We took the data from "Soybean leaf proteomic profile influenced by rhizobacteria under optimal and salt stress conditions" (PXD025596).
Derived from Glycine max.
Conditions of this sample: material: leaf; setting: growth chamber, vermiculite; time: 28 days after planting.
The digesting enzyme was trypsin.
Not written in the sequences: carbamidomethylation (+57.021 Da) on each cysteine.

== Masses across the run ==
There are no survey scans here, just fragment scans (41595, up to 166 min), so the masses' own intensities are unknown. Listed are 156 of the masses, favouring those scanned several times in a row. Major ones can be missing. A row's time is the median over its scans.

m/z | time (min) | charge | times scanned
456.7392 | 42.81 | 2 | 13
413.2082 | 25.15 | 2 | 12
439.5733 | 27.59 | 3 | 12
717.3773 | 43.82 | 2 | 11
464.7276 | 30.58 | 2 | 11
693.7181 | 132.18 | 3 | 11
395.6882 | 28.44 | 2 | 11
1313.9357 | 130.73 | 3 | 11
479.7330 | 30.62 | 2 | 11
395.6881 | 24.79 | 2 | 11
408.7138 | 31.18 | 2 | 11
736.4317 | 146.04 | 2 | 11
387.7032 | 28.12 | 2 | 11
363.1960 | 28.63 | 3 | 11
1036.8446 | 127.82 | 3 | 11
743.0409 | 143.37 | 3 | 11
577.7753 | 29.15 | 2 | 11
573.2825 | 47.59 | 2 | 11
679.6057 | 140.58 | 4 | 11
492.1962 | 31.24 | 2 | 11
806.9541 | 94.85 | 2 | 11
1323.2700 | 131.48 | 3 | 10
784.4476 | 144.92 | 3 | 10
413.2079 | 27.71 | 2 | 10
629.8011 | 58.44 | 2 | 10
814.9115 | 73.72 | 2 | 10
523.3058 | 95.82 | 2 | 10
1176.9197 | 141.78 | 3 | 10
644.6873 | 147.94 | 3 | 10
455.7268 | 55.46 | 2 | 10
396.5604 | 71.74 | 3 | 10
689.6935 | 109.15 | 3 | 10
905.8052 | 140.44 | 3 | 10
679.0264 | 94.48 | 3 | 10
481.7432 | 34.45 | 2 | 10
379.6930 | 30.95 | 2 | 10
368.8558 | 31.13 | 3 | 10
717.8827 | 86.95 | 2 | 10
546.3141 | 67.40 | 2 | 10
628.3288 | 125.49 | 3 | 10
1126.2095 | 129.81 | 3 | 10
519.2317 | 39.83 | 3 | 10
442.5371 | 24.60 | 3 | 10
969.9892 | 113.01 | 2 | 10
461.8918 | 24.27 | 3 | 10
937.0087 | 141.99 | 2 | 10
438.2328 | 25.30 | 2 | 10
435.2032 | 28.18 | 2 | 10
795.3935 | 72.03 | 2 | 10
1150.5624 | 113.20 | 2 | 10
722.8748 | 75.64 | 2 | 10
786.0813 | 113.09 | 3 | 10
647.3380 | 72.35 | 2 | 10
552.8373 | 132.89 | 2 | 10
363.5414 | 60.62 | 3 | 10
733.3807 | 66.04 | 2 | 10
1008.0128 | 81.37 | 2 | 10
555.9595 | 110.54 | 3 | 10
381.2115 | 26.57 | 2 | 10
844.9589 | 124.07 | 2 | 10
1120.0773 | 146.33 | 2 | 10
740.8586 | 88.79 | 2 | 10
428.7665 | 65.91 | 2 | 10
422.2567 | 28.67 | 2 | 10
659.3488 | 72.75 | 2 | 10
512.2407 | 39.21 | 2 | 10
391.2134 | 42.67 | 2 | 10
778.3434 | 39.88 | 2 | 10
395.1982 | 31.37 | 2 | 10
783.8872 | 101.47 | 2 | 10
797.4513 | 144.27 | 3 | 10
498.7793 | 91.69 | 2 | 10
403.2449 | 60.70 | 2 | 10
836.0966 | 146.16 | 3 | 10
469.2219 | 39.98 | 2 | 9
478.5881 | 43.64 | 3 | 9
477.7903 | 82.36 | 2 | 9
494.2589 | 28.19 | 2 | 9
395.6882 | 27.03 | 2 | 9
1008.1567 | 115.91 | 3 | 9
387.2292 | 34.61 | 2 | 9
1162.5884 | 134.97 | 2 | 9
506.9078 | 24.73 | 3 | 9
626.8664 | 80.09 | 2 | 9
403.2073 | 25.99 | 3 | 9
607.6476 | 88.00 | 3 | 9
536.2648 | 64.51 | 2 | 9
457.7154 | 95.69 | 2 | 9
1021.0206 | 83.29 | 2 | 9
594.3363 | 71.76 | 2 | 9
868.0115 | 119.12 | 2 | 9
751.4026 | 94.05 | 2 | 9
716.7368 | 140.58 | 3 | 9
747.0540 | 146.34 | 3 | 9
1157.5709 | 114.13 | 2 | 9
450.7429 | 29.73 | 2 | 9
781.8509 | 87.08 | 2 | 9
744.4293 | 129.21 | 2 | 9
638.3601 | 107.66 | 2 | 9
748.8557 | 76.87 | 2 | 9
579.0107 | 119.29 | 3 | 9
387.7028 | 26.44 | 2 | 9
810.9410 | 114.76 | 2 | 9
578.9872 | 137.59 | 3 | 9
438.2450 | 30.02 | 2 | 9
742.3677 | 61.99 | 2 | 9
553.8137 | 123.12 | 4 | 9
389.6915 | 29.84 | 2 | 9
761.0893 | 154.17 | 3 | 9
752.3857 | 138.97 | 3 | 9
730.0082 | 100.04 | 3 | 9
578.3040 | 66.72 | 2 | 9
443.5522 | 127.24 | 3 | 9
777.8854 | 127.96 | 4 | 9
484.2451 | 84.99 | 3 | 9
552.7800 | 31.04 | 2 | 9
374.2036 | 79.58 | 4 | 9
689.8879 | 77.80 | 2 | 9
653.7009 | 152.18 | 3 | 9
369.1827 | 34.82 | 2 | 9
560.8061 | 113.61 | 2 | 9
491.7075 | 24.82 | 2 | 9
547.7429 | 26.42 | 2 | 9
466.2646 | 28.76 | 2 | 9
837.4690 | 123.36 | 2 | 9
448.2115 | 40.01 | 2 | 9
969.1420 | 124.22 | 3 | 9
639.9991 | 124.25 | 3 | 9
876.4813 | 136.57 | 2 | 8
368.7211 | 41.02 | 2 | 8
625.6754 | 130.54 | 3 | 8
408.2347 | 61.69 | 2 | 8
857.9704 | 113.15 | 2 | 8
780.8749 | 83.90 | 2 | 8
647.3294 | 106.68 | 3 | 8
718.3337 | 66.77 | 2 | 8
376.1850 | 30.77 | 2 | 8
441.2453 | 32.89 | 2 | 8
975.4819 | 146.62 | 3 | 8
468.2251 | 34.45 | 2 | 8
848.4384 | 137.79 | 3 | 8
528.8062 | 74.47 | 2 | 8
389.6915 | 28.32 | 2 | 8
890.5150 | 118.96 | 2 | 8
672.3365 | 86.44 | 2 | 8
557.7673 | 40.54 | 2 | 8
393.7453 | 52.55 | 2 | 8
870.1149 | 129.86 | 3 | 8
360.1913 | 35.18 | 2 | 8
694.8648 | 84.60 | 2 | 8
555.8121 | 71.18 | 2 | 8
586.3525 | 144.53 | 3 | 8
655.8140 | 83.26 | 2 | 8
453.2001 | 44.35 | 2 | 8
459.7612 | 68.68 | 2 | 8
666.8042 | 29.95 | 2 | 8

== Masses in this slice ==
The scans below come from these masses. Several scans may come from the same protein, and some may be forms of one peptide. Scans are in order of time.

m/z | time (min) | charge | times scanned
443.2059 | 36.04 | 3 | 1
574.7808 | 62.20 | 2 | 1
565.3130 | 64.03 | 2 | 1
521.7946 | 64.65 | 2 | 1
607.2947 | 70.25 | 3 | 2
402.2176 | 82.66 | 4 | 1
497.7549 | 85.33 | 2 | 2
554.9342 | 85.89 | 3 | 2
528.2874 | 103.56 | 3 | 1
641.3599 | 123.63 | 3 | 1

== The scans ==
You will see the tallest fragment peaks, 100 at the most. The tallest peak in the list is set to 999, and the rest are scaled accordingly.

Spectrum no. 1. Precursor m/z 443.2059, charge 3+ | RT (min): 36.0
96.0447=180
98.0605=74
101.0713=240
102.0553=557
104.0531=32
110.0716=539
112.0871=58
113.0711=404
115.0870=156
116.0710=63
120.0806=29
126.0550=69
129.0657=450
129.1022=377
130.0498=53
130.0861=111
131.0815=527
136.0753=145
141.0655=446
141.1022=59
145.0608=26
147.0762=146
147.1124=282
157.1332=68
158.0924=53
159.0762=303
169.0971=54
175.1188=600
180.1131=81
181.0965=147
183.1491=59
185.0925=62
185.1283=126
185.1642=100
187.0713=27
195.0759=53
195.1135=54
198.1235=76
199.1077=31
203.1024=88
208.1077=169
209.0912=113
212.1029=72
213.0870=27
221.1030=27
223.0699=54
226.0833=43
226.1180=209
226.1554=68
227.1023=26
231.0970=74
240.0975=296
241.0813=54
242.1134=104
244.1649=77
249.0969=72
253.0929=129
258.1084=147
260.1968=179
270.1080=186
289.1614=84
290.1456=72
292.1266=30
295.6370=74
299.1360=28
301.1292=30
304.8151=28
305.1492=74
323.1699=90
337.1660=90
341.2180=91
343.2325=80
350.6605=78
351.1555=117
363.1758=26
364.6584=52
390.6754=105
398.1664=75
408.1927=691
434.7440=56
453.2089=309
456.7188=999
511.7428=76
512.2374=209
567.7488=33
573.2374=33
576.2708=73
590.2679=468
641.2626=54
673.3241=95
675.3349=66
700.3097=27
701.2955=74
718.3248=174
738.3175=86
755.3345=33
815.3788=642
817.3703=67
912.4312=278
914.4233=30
Putative peptide: GTEQPPQHYDR
Posterior probability: 99%
Source protein: L-ascorbate oxidase (LOC102666289, I1M7A4)
Peaks accounted for:
- immonium Q, 101.0713
- immonium E, 102.0553
- immonium H, 110.0716
- immonium R-17, 112.0871
- a2, 131.0815
- immonium Y, 136.0753
- b2-18, 141.0655
- y1-17, 158.0924
- b2, 159.0762
- y1, 175.1188
- int(PP), 195.1135
- int(QP-28), 198.1235
- int(TE-28), 203.1024
- int(TE-18), 213.0870
- int(QP), 226.1180
- int(TE), 231.0970
- int(EQ-18), 240.0975
- int(EQ), 258.1084
- b3-18, 270.1080
- y2, 290.1456
- y4^2, 295.6370
- int(HY), 301.1292
- int(QPP), 323.1699
- y5-18^2, 350.6605
- y5-17^2, 351.1555
- int(PQH), 363.1758
- b4-18, 398.1664
- y6^2, 408.1927
- y3, 453.2089
- y7^2, 456.7188
- y8-18^2, 511.7428
- y8-17^2, 512.2374
- y4-17, 573.2374
- y4, 590.2679
- int(PQHYD), 641.2626
- y5-18, 700.3097
- y5-17, 701.2955
- y5, 718.3248
- int(PPQHYD), 738.3175
- y6, 815.3788
- y7, 912.4312

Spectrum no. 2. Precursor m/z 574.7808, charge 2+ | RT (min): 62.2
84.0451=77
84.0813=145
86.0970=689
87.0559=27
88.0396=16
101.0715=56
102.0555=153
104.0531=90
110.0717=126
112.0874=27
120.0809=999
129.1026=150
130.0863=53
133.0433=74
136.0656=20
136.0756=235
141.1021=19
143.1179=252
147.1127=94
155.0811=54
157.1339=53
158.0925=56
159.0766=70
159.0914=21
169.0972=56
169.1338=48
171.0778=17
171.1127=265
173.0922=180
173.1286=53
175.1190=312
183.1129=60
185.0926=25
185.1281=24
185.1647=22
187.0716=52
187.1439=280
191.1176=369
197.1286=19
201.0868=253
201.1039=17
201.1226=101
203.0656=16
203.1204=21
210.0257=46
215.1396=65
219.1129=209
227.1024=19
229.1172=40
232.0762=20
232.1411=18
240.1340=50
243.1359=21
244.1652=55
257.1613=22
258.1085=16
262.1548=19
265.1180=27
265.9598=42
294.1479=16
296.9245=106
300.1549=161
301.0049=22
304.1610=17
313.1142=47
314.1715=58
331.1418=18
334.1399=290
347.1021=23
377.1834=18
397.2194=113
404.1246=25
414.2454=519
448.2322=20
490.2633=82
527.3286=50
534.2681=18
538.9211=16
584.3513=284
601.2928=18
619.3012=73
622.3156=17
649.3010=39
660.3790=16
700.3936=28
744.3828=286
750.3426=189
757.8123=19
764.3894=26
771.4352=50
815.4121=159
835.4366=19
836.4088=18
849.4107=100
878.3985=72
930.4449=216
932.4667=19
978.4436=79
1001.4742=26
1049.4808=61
Putative peptide: FADACGIPAAR
Posterior probability: 99%
Source protein: Acetolactate synthase (Ahas2, I1KC25)
Peaks accounted for:
- immonium L/I, 86.0970
- immonium D, 88.0396
- immonium R-17, 112.0874
- immonium F, 120.0809
- immonium C(cam), 133.0433
- int(PA-28), 141.1021
- int(GI-28), 143.1179
- y1-17, 158.0925
- int(AD-28), 159.0766
- int(PA), 169.0972
- int(GI), 171.1127
- y1, 175.1190
- int(AD), 187.0716
- a2, 191.1176
- b2-18, 201.1039
- b2, 219.1129
- int(AC), 232.0762
- int(PAA), 240.1340
- int(ADA), 258.1085
- int(CGI), 331.1418
- b3, 334.1399
- int(DAC), 347.1021
- y4-17, 397.2194
- int(DACG), 404.1246
- y4, 414.2454
- y5, 527.3286
- y6, 584.3513
- y7, 744.3828
- y8, 815.4121
- y9, 930.4449
- y10, 1001.4742

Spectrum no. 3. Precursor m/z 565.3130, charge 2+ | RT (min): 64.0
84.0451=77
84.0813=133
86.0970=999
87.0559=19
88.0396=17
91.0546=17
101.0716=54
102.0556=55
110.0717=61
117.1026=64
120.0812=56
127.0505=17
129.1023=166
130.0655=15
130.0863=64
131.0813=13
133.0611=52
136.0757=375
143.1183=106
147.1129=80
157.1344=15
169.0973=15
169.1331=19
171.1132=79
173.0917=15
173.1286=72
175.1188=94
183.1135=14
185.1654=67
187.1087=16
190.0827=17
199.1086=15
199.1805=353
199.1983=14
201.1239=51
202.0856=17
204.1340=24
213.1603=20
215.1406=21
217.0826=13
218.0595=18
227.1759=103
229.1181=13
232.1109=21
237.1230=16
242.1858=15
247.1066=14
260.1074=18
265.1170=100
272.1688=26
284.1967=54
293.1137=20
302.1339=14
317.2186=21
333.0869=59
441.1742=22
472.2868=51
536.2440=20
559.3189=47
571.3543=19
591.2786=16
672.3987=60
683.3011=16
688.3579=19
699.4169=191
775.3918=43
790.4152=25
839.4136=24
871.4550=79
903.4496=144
Putative peptide: LLGASEGNALGK
Posterior probability: 99%
Source protein: PX domain-containing protein (LOC100777531, K7K9Q0)
Peaks accounted for:
- immonium E-18, 84.0451
- immonium K-17, 84.0813
- immonium L/I, 86.0970
- immonium N, 87.0559
- immonium E, 102.0556
- y1-18, 129.1023
- y1-17, 130.0863
- int(LG-28), 143.1183
- y1, 147.1129
- int(LG), 171.1132
- y2-17, 187.1087
- a2, 199.1805
- y2, 204.1340
- int(SE), 217.0826
- b2, 227.1759
- b3, 284.1967
- y3, 317.2186
- y6, 559.3189
- y7, 688.3579
- y8, 775.3918
- y10, 903.4496

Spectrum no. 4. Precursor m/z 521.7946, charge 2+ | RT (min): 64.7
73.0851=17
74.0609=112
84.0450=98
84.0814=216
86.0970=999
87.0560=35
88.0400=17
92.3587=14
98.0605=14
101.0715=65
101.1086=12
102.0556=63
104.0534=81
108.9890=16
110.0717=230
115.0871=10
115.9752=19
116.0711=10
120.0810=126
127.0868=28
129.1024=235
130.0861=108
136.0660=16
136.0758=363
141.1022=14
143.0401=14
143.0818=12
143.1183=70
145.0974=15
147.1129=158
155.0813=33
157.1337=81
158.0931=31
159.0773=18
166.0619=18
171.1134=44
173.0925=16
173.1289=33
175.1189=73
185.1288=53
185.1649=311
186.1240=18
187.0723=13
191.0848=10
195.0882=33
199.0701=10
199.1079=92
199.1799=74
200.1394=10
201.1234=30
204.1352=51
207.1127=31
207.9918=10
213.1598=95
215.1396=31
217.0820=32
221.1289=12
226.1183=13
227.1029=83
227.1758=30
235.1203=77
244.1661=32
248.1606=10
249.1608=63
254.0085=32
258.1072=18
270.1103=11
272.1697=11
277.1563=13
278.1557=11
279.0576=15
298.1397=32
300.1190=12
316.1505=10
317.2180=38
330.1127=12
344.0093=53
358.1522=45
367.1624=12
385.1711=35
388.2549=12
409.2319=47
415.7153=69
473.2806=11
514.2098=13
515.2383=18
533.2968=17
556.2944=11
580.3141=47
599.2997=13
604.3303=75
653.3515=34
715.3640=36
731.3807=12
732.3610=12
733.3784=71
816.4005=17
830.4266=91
Putative peptide: VIPEASELGK
Posterior probability: 99%
Source protein: Glycosyltransferase (LOC100776416, I1KE79)
Peaks accounted for:
- immonium E-18, 84.0450
- immonium K-17, 84.0814
- immonium L/I, 86.0970
- immonium K, 101.1086
- immonium E, 102.0556
- y1-18, 129.1024
- y1-17, 130.0861
- y1, 147.1129
- a2, 185.1649
- y2-18, 186.1240
- y2, 204.1352
- b2, 213.1598
- int(PEA), 298.1397
- y3, 317.2180
- int(PEAS), 385.1711
- y8^2, 415.7153
- y5, 533.2968
- y6, 604.3303
- y7-18, 715.3640
- y7, 733.3784
- y8, 830.4266

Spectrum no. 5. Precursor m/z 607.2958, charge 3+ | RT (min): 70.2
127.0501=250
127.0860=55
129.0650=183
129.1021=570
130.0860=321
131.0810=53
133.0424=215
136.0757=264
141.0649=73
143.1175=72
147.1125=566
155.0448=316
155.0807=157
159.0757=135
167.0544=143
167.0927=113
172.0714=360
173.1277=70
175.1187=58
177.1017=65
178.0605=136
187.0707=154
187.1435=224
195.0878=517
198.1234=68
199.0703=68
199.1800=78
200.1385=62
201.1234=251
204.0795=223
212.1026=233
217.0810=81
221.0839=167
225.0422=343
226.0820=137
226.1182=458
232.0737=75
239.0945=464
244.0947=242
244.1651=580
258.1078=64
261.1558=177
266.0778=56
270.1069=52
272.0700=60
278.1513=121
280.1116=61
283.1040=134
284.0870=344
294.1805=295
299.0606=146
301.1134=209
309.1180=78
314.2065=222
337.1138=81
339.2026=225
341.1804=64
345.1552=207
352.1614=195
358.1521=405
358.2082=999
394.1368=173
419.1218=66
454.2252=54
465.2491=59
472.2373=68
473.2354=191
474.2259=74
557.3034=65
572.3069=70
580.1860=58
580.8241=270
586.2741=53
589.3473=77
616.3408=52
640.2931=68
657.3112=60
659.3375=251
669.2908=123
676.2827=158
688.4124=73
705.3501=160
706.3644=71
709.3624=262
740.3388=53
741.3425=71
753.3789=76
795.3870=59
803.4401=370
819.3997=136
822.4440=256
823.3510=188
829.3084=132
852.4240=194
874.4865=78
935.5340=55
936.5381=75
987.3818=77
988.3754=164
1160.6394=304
Putative peptide: GNEQCAPQILHVDPNK
Posterior probability: 99%
Source protein: L-ascorbate oxidase (LOC102666289, I1M7A4)
Peaks accounted for:
- y1-18, 129.1021
- y1-17, 130.0860
- y2^2, 131.0810
- immonium C(cam), 133.0424
- y1, 147.1125
- b2-17, 155.0448
- b2, 172.0714
- y2, 261.1558
- b3-18, 283.1040
- b3-17, 284.0870
- b3, 301.1134
- int(PQI), 339.2026
- y3-17, 341.1804
- int(HVD), 352.1614
- y3, 358.2082
- y4, 473.2354
- y5, 572.3069
- y10^2, 580.8241
- int(PQILH), 589.3473
- y11^2, 616.3408
- int(PQILHV), 688.4124
- y6, 709.3624
- y7, 822.4440
- y8, 935.5340
- y10, 1160.6394

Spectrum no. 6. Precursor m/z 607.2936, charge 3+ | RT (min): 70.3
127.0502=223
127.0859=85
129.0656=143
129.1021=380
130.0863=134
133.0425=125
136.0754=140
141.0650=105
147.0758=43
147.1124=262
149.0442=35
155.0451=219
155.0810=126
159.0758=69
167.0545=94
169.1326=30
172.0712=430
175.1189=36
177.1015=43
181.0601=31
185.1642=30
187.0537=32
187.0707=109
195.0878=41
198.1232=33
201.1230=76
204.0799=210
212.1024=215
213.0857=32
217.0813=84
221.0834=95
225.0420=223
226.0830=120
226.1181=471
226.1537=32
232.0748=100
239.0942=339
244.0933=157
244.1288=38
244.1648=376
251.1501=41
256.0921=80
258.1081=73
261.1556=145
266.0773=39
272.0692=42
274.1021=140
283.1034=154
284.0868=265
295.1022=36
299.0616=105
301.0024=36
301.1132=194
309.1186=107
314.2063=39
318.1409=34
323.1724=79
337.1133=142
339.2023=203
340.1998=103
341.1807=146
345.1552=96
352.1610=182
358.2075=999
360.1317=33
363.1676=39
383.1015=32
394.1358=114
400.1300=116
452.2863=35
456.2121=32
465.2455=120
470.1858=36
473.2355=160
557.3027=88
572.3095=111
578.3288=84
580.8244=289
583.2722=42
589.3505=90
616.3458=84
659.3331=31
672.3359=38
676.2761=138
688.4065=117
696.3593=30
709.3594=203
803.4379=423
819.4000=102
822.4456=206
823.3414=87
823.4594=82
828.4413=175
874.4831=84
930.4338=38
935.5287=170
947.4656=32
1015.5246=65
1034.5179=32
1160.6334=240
The same precursor as scan 5 and at about the same time. Shared peaks include scan 5's y3, y4, y6, y7, y8, y10, y10^2 and y11^2.
Putative peptide: GNEQCAPQILHVDPNK
Posterior probability: 90%
Source protein: L-ascorbate oxidase (LOC102666289, I1M7A4)
Peaks accounted for:
- y1-18, 129.1021
- y1-17, 130.0863
- immonium C(cam), 133.0425
- y1, 147.1124
- b2-17, 155.0451
- b2, 172.0712
- y2-17, 244.1288
- y2, 261.1556
- b3-18, 283.1034
- b3-17, 284.0868
- b3, 301.1132
- int(PQI), 339.2023
- y3-18, 340.1998
- y3-17, 341.1807
- int(HVD), 352.1610
- y3, 358.2075
- int(QCA), 360.1317
- int(PQIL), 452.2863
- y4-17, 456.2121
- int(LHVD), 465.2455
- y4, 473.2355
- y10^2, 580.8244
- y11^2, 616.3458
- y12^2, 696.3593
- y6, 709.3594
- y7, 822.4456
- y8, 935.5287
- y10, 1160.6334

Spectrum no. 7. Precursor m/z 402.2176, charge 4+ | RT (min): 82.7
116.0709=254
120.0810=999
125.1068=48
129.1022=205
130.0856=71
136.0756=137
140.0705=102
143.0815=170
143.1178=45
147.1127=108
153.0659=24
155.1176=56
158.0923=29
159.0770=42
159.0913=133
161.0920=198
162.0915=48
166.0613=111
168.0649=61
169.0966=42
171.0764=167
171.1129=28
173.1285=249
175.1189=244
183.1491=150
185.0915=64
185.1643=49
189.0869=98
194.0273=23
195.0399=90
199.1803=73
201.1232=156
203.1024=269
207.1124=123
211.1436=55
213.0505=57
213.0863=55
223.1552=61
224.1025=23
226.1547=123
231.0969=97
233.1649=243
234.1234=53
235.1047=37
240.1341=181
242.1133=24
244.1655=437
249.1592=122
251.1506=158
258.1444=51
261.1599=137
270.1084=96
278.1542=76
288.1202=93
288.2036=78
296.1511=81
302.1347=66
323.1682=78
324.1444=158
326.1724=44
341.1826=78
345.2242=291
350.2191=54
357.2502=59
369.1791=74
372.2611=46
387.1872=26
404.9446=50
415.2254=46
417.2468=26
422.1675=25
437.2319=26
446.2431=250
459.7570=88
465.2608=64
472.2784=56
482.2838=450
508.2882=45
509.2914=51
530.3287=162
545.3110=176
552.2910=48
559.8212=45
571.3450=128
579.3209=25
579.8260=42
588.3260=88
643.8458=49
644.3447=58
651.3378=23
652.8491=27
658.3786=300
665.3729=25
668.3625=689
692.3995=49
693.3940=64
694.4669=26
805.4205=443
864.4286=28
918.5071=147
Putative peptide: LSTEGTVIHWHGIR
Posterior probability: 99%
Source protein: L-ascorbate oxidase (LOC102666289, I1M7A4)
Peaks accounted for:
- y1-17, 158.0923
- immonium W, 159.0913
- a2, 173.1285
- y1, 175.1189
- b2, 201.1232
- int(GTV-18), 240.1341
- int(GTV), 258.1444
- int(TEG-18), 270.1084
- int(TEG), 288.1202
- y2, 288.2036
- y5-17^2, 326.1724
- y3, 345.2242
- int(VIH), 350.2191
- int(EGTV), 387.1872
- int(IHW), 437.2319
- y7^2, 459.7570
- y4-17, 465.2608
- y4, 482.2838
- y8^2, 509.2914
- y10-18^2, 579.3209
- y10^2, 588.3260
- y11-18^2, 643.8458
- y11-18^2+i, 644.3447
- y5-17, 651.3378
- y11^2, 652.8491
- y5, 668.3625
- y6, 805.4205
- y7, 918.5071

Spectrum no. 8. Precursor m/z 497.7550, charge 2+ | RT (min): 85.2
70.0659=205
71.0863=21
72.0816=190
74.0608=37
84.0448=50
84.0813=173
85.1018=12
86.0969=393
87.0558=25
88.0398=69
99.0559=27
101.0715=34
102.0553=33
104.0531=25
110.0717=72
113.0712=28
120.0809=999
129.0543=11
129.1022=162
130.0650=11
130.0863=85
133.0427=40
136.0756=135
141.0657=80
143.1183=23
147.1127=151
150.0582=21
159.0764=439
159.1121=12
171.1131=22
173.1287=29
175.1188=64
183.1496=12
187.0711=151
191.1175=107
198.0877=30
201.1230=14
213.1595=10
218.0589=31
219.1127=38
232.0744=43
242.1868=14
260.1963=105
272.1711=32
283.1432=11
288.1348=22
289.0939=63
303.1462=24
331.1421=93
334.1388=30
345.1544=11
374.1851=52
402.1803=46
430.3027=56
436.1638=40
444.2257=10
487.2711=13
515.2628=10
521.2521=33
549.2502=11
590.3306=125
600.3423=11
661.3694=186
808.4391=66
Putative peptide: DAFACGILK
Posterior probability: 99%
Source protein: L-ascorbate oxidase (LOC102666289, I1M7A4)
Peaks accounted for:
- immonium K-17, 84.0813
- immonium L/I, 86.0969
- a1, 88.0398
- immonium F, 120.0809
- y1-18, 129.1022
- y1-17, 130.0863
- immonium C(cam), 133.0427
- int(GI-28), 143.1183
- y1, 147.1127
- a2, 159.0764
- int(GI), 171.1131
- b2, 187.0711
- int(AF-28), 191.1175
- int(CG), 218.0589
- int(AF), 219.1127
- int(AC), 232.0744
- y2-18, 242.1868
- y2, 260.1963
- int(ACG), 289.0939
- int(CGI), 331.1421
- b3, 334.1388
- int(ACGI), 402.1803
- y4, 430.3027
- int(FACG), 436.1638
- int(CGIL), 444.2257
- y5, 590.3306
- y6, 661.3694
- y7, 808.4391

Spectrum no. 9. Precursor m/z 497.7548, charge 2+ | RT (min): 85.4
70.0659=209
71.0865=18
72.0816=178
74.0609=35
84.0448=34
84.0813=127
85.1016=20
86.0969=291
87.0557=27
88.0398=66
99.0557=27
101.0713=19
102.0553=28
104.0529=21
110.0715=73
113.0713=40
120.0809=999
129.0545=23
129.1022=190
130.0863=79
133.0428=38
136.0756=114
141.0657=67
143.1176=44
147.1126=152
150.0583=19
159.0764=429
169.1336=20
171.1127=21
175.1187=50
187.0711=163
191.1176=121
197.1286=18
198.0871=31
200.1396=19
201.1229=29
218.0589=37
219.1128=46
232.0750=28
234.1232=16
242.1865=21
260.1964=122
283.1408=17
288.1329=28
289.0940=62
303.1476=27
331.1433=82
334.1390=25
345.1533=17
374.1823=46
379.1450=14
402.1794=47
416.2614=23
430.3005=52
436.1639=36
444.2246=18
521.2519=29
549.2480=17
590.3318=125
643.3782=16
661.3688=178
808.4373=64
Same precursor as scan 8 and at about the same time. Shared peaks include that scan's b2, b3, y1, y2, y4, y5, y6 and y7.
Putative peptide: DAFACGILK
Posterior probability: 99%
Source protein: L-ascorbate oxidase (LOC102666289, I1M7A4)
Peaks accounted for:
- immonium K-17, 84.0813
- immonium L/I, 86.0969
- a1, 88.0398
- immonium F, 120.0809
- y1-18, 129.1022
- y1-17, 130.0863
- immonium C(cam), 133.0428
- int(GI-28), 143.1176
- y1, 147.1126
- a2, 159.0764
- int(GI), 171.1127
- b2, 187.0711
- int(AF-28), 191.1176
- int(CG), 218.0589
- int(AF), 219.1128
- int(AC), 232.0750
- y2-18, 242.1865
- y2, 260.1964
- int(ACG), 289.0940
- int(CGI), 331.1433
- b3, 334.1390
- int(FAC), 379.1450
- int(ACGI), 402.1794
- y4, 430.3005
- int(FACG), 436.1639
- int(CGIL), 444.2246
- y5, 590.3318
- y6, 661.3688
- y7, 808.4373

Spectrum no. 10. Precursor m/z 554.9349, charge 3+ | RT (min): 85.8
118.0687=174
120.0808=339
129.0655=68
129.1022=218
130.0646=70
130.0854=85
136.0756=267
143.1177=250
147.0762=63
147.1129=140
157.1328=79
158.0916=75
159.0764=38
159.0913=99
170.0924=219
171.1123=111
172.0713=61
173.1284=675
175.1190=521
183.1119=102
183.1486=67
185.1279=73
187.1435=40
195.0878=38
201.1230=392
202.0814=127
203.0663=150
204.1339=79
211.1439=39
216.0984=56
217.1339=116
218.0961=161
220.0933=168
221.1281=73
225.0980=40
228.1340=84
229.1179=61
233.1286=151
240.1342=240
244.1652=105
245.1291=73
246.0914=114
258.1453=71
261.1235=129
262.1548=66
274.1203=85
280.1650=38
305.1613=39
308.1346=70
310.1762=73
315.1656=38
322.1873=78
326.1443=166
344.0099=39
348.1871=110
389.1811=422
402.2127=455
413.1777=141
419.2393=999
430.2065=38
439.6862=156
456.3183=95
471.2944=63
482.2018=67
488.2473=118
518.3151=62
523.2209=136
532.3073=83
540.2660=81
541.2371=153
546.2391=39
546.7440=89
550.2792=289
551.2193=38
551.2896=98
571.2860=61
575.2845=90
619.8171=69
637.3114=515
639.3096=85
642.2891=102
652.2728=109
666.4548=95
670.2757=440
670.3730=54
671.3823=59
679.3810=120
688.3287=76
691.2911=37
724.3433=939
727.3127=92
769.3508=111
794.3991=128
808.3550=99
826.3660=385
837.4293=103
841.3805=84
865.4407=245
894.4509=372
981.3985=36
Putative peptide: STHSQEVGLSSMPFR
Posterior probability: 99%
Source protein: L-ascorbate oxidase (LOC102666289, I1M7A4)
Peaks accounted for:
- immonium F, 120.0808
- int(GL-28), 143.1177
- y1-17, 158.0916
- int(GL), 171.1123
- int(LS-28), 173.1284
- y1, 175.1190
- int(LS-18), 183.1119
- int(LS), 201.1230
- int(SQ), 216.0984
- int(PF-28), 217.1339
- int(HS), 225.0980
- int(EV), 229.1179
- int(GLS-18), 240.1342
- int(PF), 245.1291
- int(GLS), 258.1453
- y2-17, 305.1613
- b3-18, 308.1346
- y2, 322.1873
- b3, 326.1443
- y3-17, 402.2127
- b4, 413.1777
- y3, 419.2393
- int(HSQE), 482.2018
- b5-18, 523.2209
- b5, 541.2371
- y4, 550.2792
- y5, 637.3114
- b6-18, 652.2728
- b6, 670.2757
- y6, 724.3433
- b7, 769.3508
- b8-18, 808.3550
- b8, 826.3660
- y7, 837.4293
- y8, 894.4509

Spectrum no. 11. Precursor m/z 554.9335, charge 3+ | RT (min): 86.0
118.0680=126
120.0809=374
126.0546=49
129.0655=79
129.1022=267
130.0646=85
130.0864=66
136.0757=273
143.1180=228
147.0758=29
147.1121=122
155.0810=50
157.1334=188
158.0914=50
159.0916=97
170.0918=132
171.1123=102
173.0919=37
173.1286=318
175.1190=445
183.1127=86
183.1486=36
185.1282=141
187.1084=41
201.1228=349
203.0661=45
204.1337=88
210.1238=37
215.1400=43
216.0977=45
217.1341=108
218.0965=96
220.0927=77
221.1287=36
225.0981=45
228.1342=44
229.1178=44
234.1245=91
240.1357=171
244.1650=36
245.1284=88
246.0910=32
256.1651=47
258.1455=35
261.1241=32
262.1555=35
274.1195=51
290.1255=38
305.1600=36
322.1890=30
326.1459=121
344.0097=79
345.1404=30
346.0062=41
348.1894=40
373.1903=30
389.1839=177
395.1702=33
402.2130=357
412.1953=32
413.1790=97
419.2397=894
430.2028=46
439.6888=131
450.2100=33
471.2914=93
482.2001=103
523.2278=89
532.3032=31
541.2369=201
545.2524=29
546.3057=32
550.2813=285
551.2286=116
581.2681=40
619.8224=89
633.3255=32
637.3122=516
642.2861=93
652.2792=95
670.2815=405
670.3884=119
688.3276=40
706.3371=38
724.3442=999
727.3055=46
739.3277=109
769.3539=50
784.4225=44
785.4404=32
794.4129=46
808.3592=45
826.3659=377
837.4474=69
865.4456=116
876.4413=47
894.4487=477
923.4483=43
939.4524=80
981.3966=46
Same precursor as scan 10 and at about the same time. The peaks in common include scan 10's b8, y1, y2, y3, y4, y5, y6 and y8.
Putative peptide: STHSQEVGLSSMPFR
Posterior probability: 99%
Source protein: L-ascorbate oxidase (LOC102666289, I1M7A4)
Peaks accounted for:
- immonium F, 120.0809
- int(GL-28), 143.1180
- y1-17, 158.0914
- int(GL), 171.1123
- int(LS-28), 173.1286
- y1, 175.1190
- int(LS-18), 183.1127
- int(LS), 201.1228
- y3^2, 210.1238
- int(SQ), 216.0977
- int(PF-28), 217.1341
- int(HS), 225.0981
- int(EV), 229.1178
- int(GLS-18), 240.1357
- int(PF), 245.1284
- int(GLS), 258.1455
- y2-17, 305.1600
- y2, 322.1890
- b3, 326.1459
- int(SQE), 345.1404
- b4-18, 395.1702
- y3-17, 402.2130
- b4, 413.1790
- y3, 419.2397
- int(HSQE), 482.2001
- b5-18, 523.2278
- b5, 541.2369
- y4, 550.2813
- y5, 637.3122
- a6, 642.2861
- b6, 670.2815
- y6-18, 706.3371
- y6, 724.3442
- b7, 769.3539
- b8-18, 808.3592
- b8, 826.3659
- y8-18, 876.4413
- y8, 894.4487
- b9, 939.4524

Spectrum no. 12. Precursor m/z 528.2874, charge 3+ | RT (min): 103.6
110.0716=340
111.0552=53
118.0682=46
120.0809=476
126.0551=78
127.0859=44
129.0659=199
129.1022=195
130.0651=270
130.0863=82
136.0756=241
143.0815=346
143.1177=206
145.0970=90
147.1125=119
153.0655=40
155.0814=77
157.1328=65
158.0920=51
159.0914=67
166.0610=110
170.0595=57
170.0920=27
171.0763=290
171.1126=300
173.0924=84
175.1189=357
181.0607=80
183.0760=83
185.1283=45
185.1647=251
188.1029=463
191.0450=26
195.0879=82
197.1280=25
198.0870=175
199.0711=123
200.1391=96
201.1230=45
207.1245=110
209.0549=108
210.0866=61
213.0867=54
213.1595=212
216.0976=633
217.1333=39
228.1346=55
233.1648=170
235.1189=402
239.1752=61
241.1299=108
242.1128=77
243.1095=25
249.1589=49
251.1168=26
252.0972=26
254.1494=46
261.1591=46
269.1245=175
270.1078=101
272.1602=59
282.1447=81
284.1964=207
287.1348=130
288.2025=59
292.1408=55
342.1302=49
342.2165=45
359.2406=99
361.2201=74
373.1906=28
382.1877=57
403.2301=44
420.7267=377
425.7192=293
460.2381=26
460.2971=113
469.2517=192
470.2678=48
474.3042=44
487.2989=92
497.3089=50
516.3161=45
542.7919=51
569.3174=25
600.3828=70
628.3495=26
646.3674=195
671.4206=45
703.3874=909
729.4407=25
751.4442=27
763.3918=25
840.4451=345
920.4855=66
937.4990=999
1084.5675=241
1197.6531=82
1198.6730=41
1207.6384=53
Putative peptide: NTAVIFPHGWTALR
Posterior probability: 99%
Source protein: L-ascorbate oxidase (LOC102666289, I1M7A4)
Peaks accounted for:
- immonium H, 110.0716
- immonium F, 120.0809
- int(AV-28), 143.1177
- int(TA-28), 145.0970
- int(TA-18), 155.0814
- int(AL-28), 157.1328
- y1-17, 158.0920
- immonium W, 159.0914
- int(AV), 171.1126
- int(TA), 173.0924
- y1, 175.1189
- int(AL), 185.1283
- int(VI-28), 185.1647
- a2, 188.1029
- int(HG), 195.0879
- b2-18, 198.0870
- b2-17, 199.0711
- int(PH-28), 207.1245
- int(VI), 213.1595
- b2, 216.0976
- int(IF-28), 233.1648
- int(PH), 235.1189
- int(TAV-18), 254.1494
- int(IF), 261.1591
- b3-18, 269.1245
- b3-17, 270.1078
- int(TAV), 272.1602
- int(AVI), 284.1964
- b3, 287.1348
- y2, 288.2025
- int(PHG), 292.1408
- y3-17, 342.2165
- y3, 359.2406
- int(FPH), 382.1877
- y7^2, 420.7267
- b9-18^2, 460.2381
- b9^2, 469.2517
- y9^2, 542.7919
- b6-18, 628.3495
- y6, 703.3874
- y7, 840.4451
- y9, 1084.5675
- y10, 1197.6531

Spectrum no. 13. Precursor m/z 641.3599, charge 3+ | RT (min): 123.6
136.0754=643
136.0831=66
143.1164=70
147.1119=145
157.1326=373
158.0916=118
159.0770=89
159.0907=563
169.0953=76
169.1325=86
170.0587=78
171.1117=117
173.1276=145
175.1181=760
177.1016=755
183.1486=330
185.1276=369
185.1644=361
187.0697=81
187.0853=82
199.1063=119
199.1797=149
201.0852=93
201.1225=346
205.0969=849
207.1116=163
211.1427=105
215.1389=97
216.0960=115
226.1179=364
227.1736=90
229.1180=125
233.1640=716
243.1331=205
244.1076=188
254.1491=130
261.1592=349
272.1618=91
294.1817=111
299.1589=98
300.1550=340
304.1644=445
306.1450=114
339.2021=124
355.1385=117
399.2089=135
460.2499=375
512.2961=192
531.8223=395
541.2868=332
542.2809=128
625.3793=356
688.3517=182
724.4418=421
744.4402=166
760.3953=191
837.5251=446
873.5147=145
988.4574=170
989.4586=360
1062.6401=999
Putative peptide: GFVIEGWAPQLVILSHR
Posterior probability: 99%
Source protein: Glycosyltransferase (LOC100776416, I1KE79)
Peaks accounted for:
- y1-17, 158.0916
- int(EG-28), 159.0770
- immonium W, 159.0907
- int(AP), 169.0953
- int(LS-28), 173.1276
- y1, 175.1181
- a2, 177.1016
- int(EG), 187.0697
- b2-18, 187.0853
- int(IL-28), 199.1797
- int(LS), 201.1225
- b2, 205.0969
- int(IE-28), 215.1389
- int(PQ), 226.1179
- int(IL), 227.1736
- int(IE), 243.1331
- int(GW), 244.1076
- int(IEG), 300.1550
- b3, 304.1644
- int(PQL), 339.2021
- y3, 399.2089
- y4, 512.2961
- y9^2, 531.8223
- y5, 625.3793
- y6, 724.4418
- y7, 837.5251
- y9, 1062.6401

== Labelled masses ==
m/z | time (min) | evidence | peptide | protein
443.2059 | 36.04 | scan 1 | GTEQPPQHYDR | L-ascorbate oxidase (I1M7A4)
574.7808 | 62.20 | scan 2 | FADACGIPAAR | Ahas2
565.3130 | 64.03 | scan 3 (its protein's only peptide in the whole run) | LLGASEGNALGK | PX domain-containing protein (K7K9Q0) (rests on one peptide)
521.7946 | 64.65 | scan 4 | VIPEASELGK | Glycosyltransferase (I1KE79)
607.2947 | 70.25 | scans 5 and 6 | GNEQCAPQILHVDPNK | L-ascorbate oxidase (I1M7A4)
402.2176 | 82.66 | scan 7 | LSTEGTVIHWHGIR | L-ascorbate oxidase (I1M7A4)
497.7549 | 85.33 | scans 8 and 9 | DAFACGILK | L-ascorbate oxidase (I1M7A4)
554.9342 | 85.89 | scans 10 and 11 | STHSQEVGLSSMPFR | L-ascorbate oxidase (I1M7A4)
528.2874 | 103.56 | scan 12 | NTAVIFPHGWTALR | L-ascorbate oxidase (I1M7A4)
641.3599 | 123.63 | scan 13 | GFVIEGWAPQLVILSHR | Glycosyltransferase (I1KE79)

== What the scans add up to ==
- Scans 1, 5, 6, 7, 8, 9, 10, 11 and 12: 6 peptides of L-ascorbate oxidase (LOC102666289, I1M7A4). These scans cover residues 81-94, 177-191, 227-242, 365-375, 511-524 and 565-573 of its 581 residues.
- Scans 4 and 13: 2 peptides of Glycosyltransferase (LOC100776416, I1KE79). These scans cover residues 333-349 and 405-414 of its 467 residues.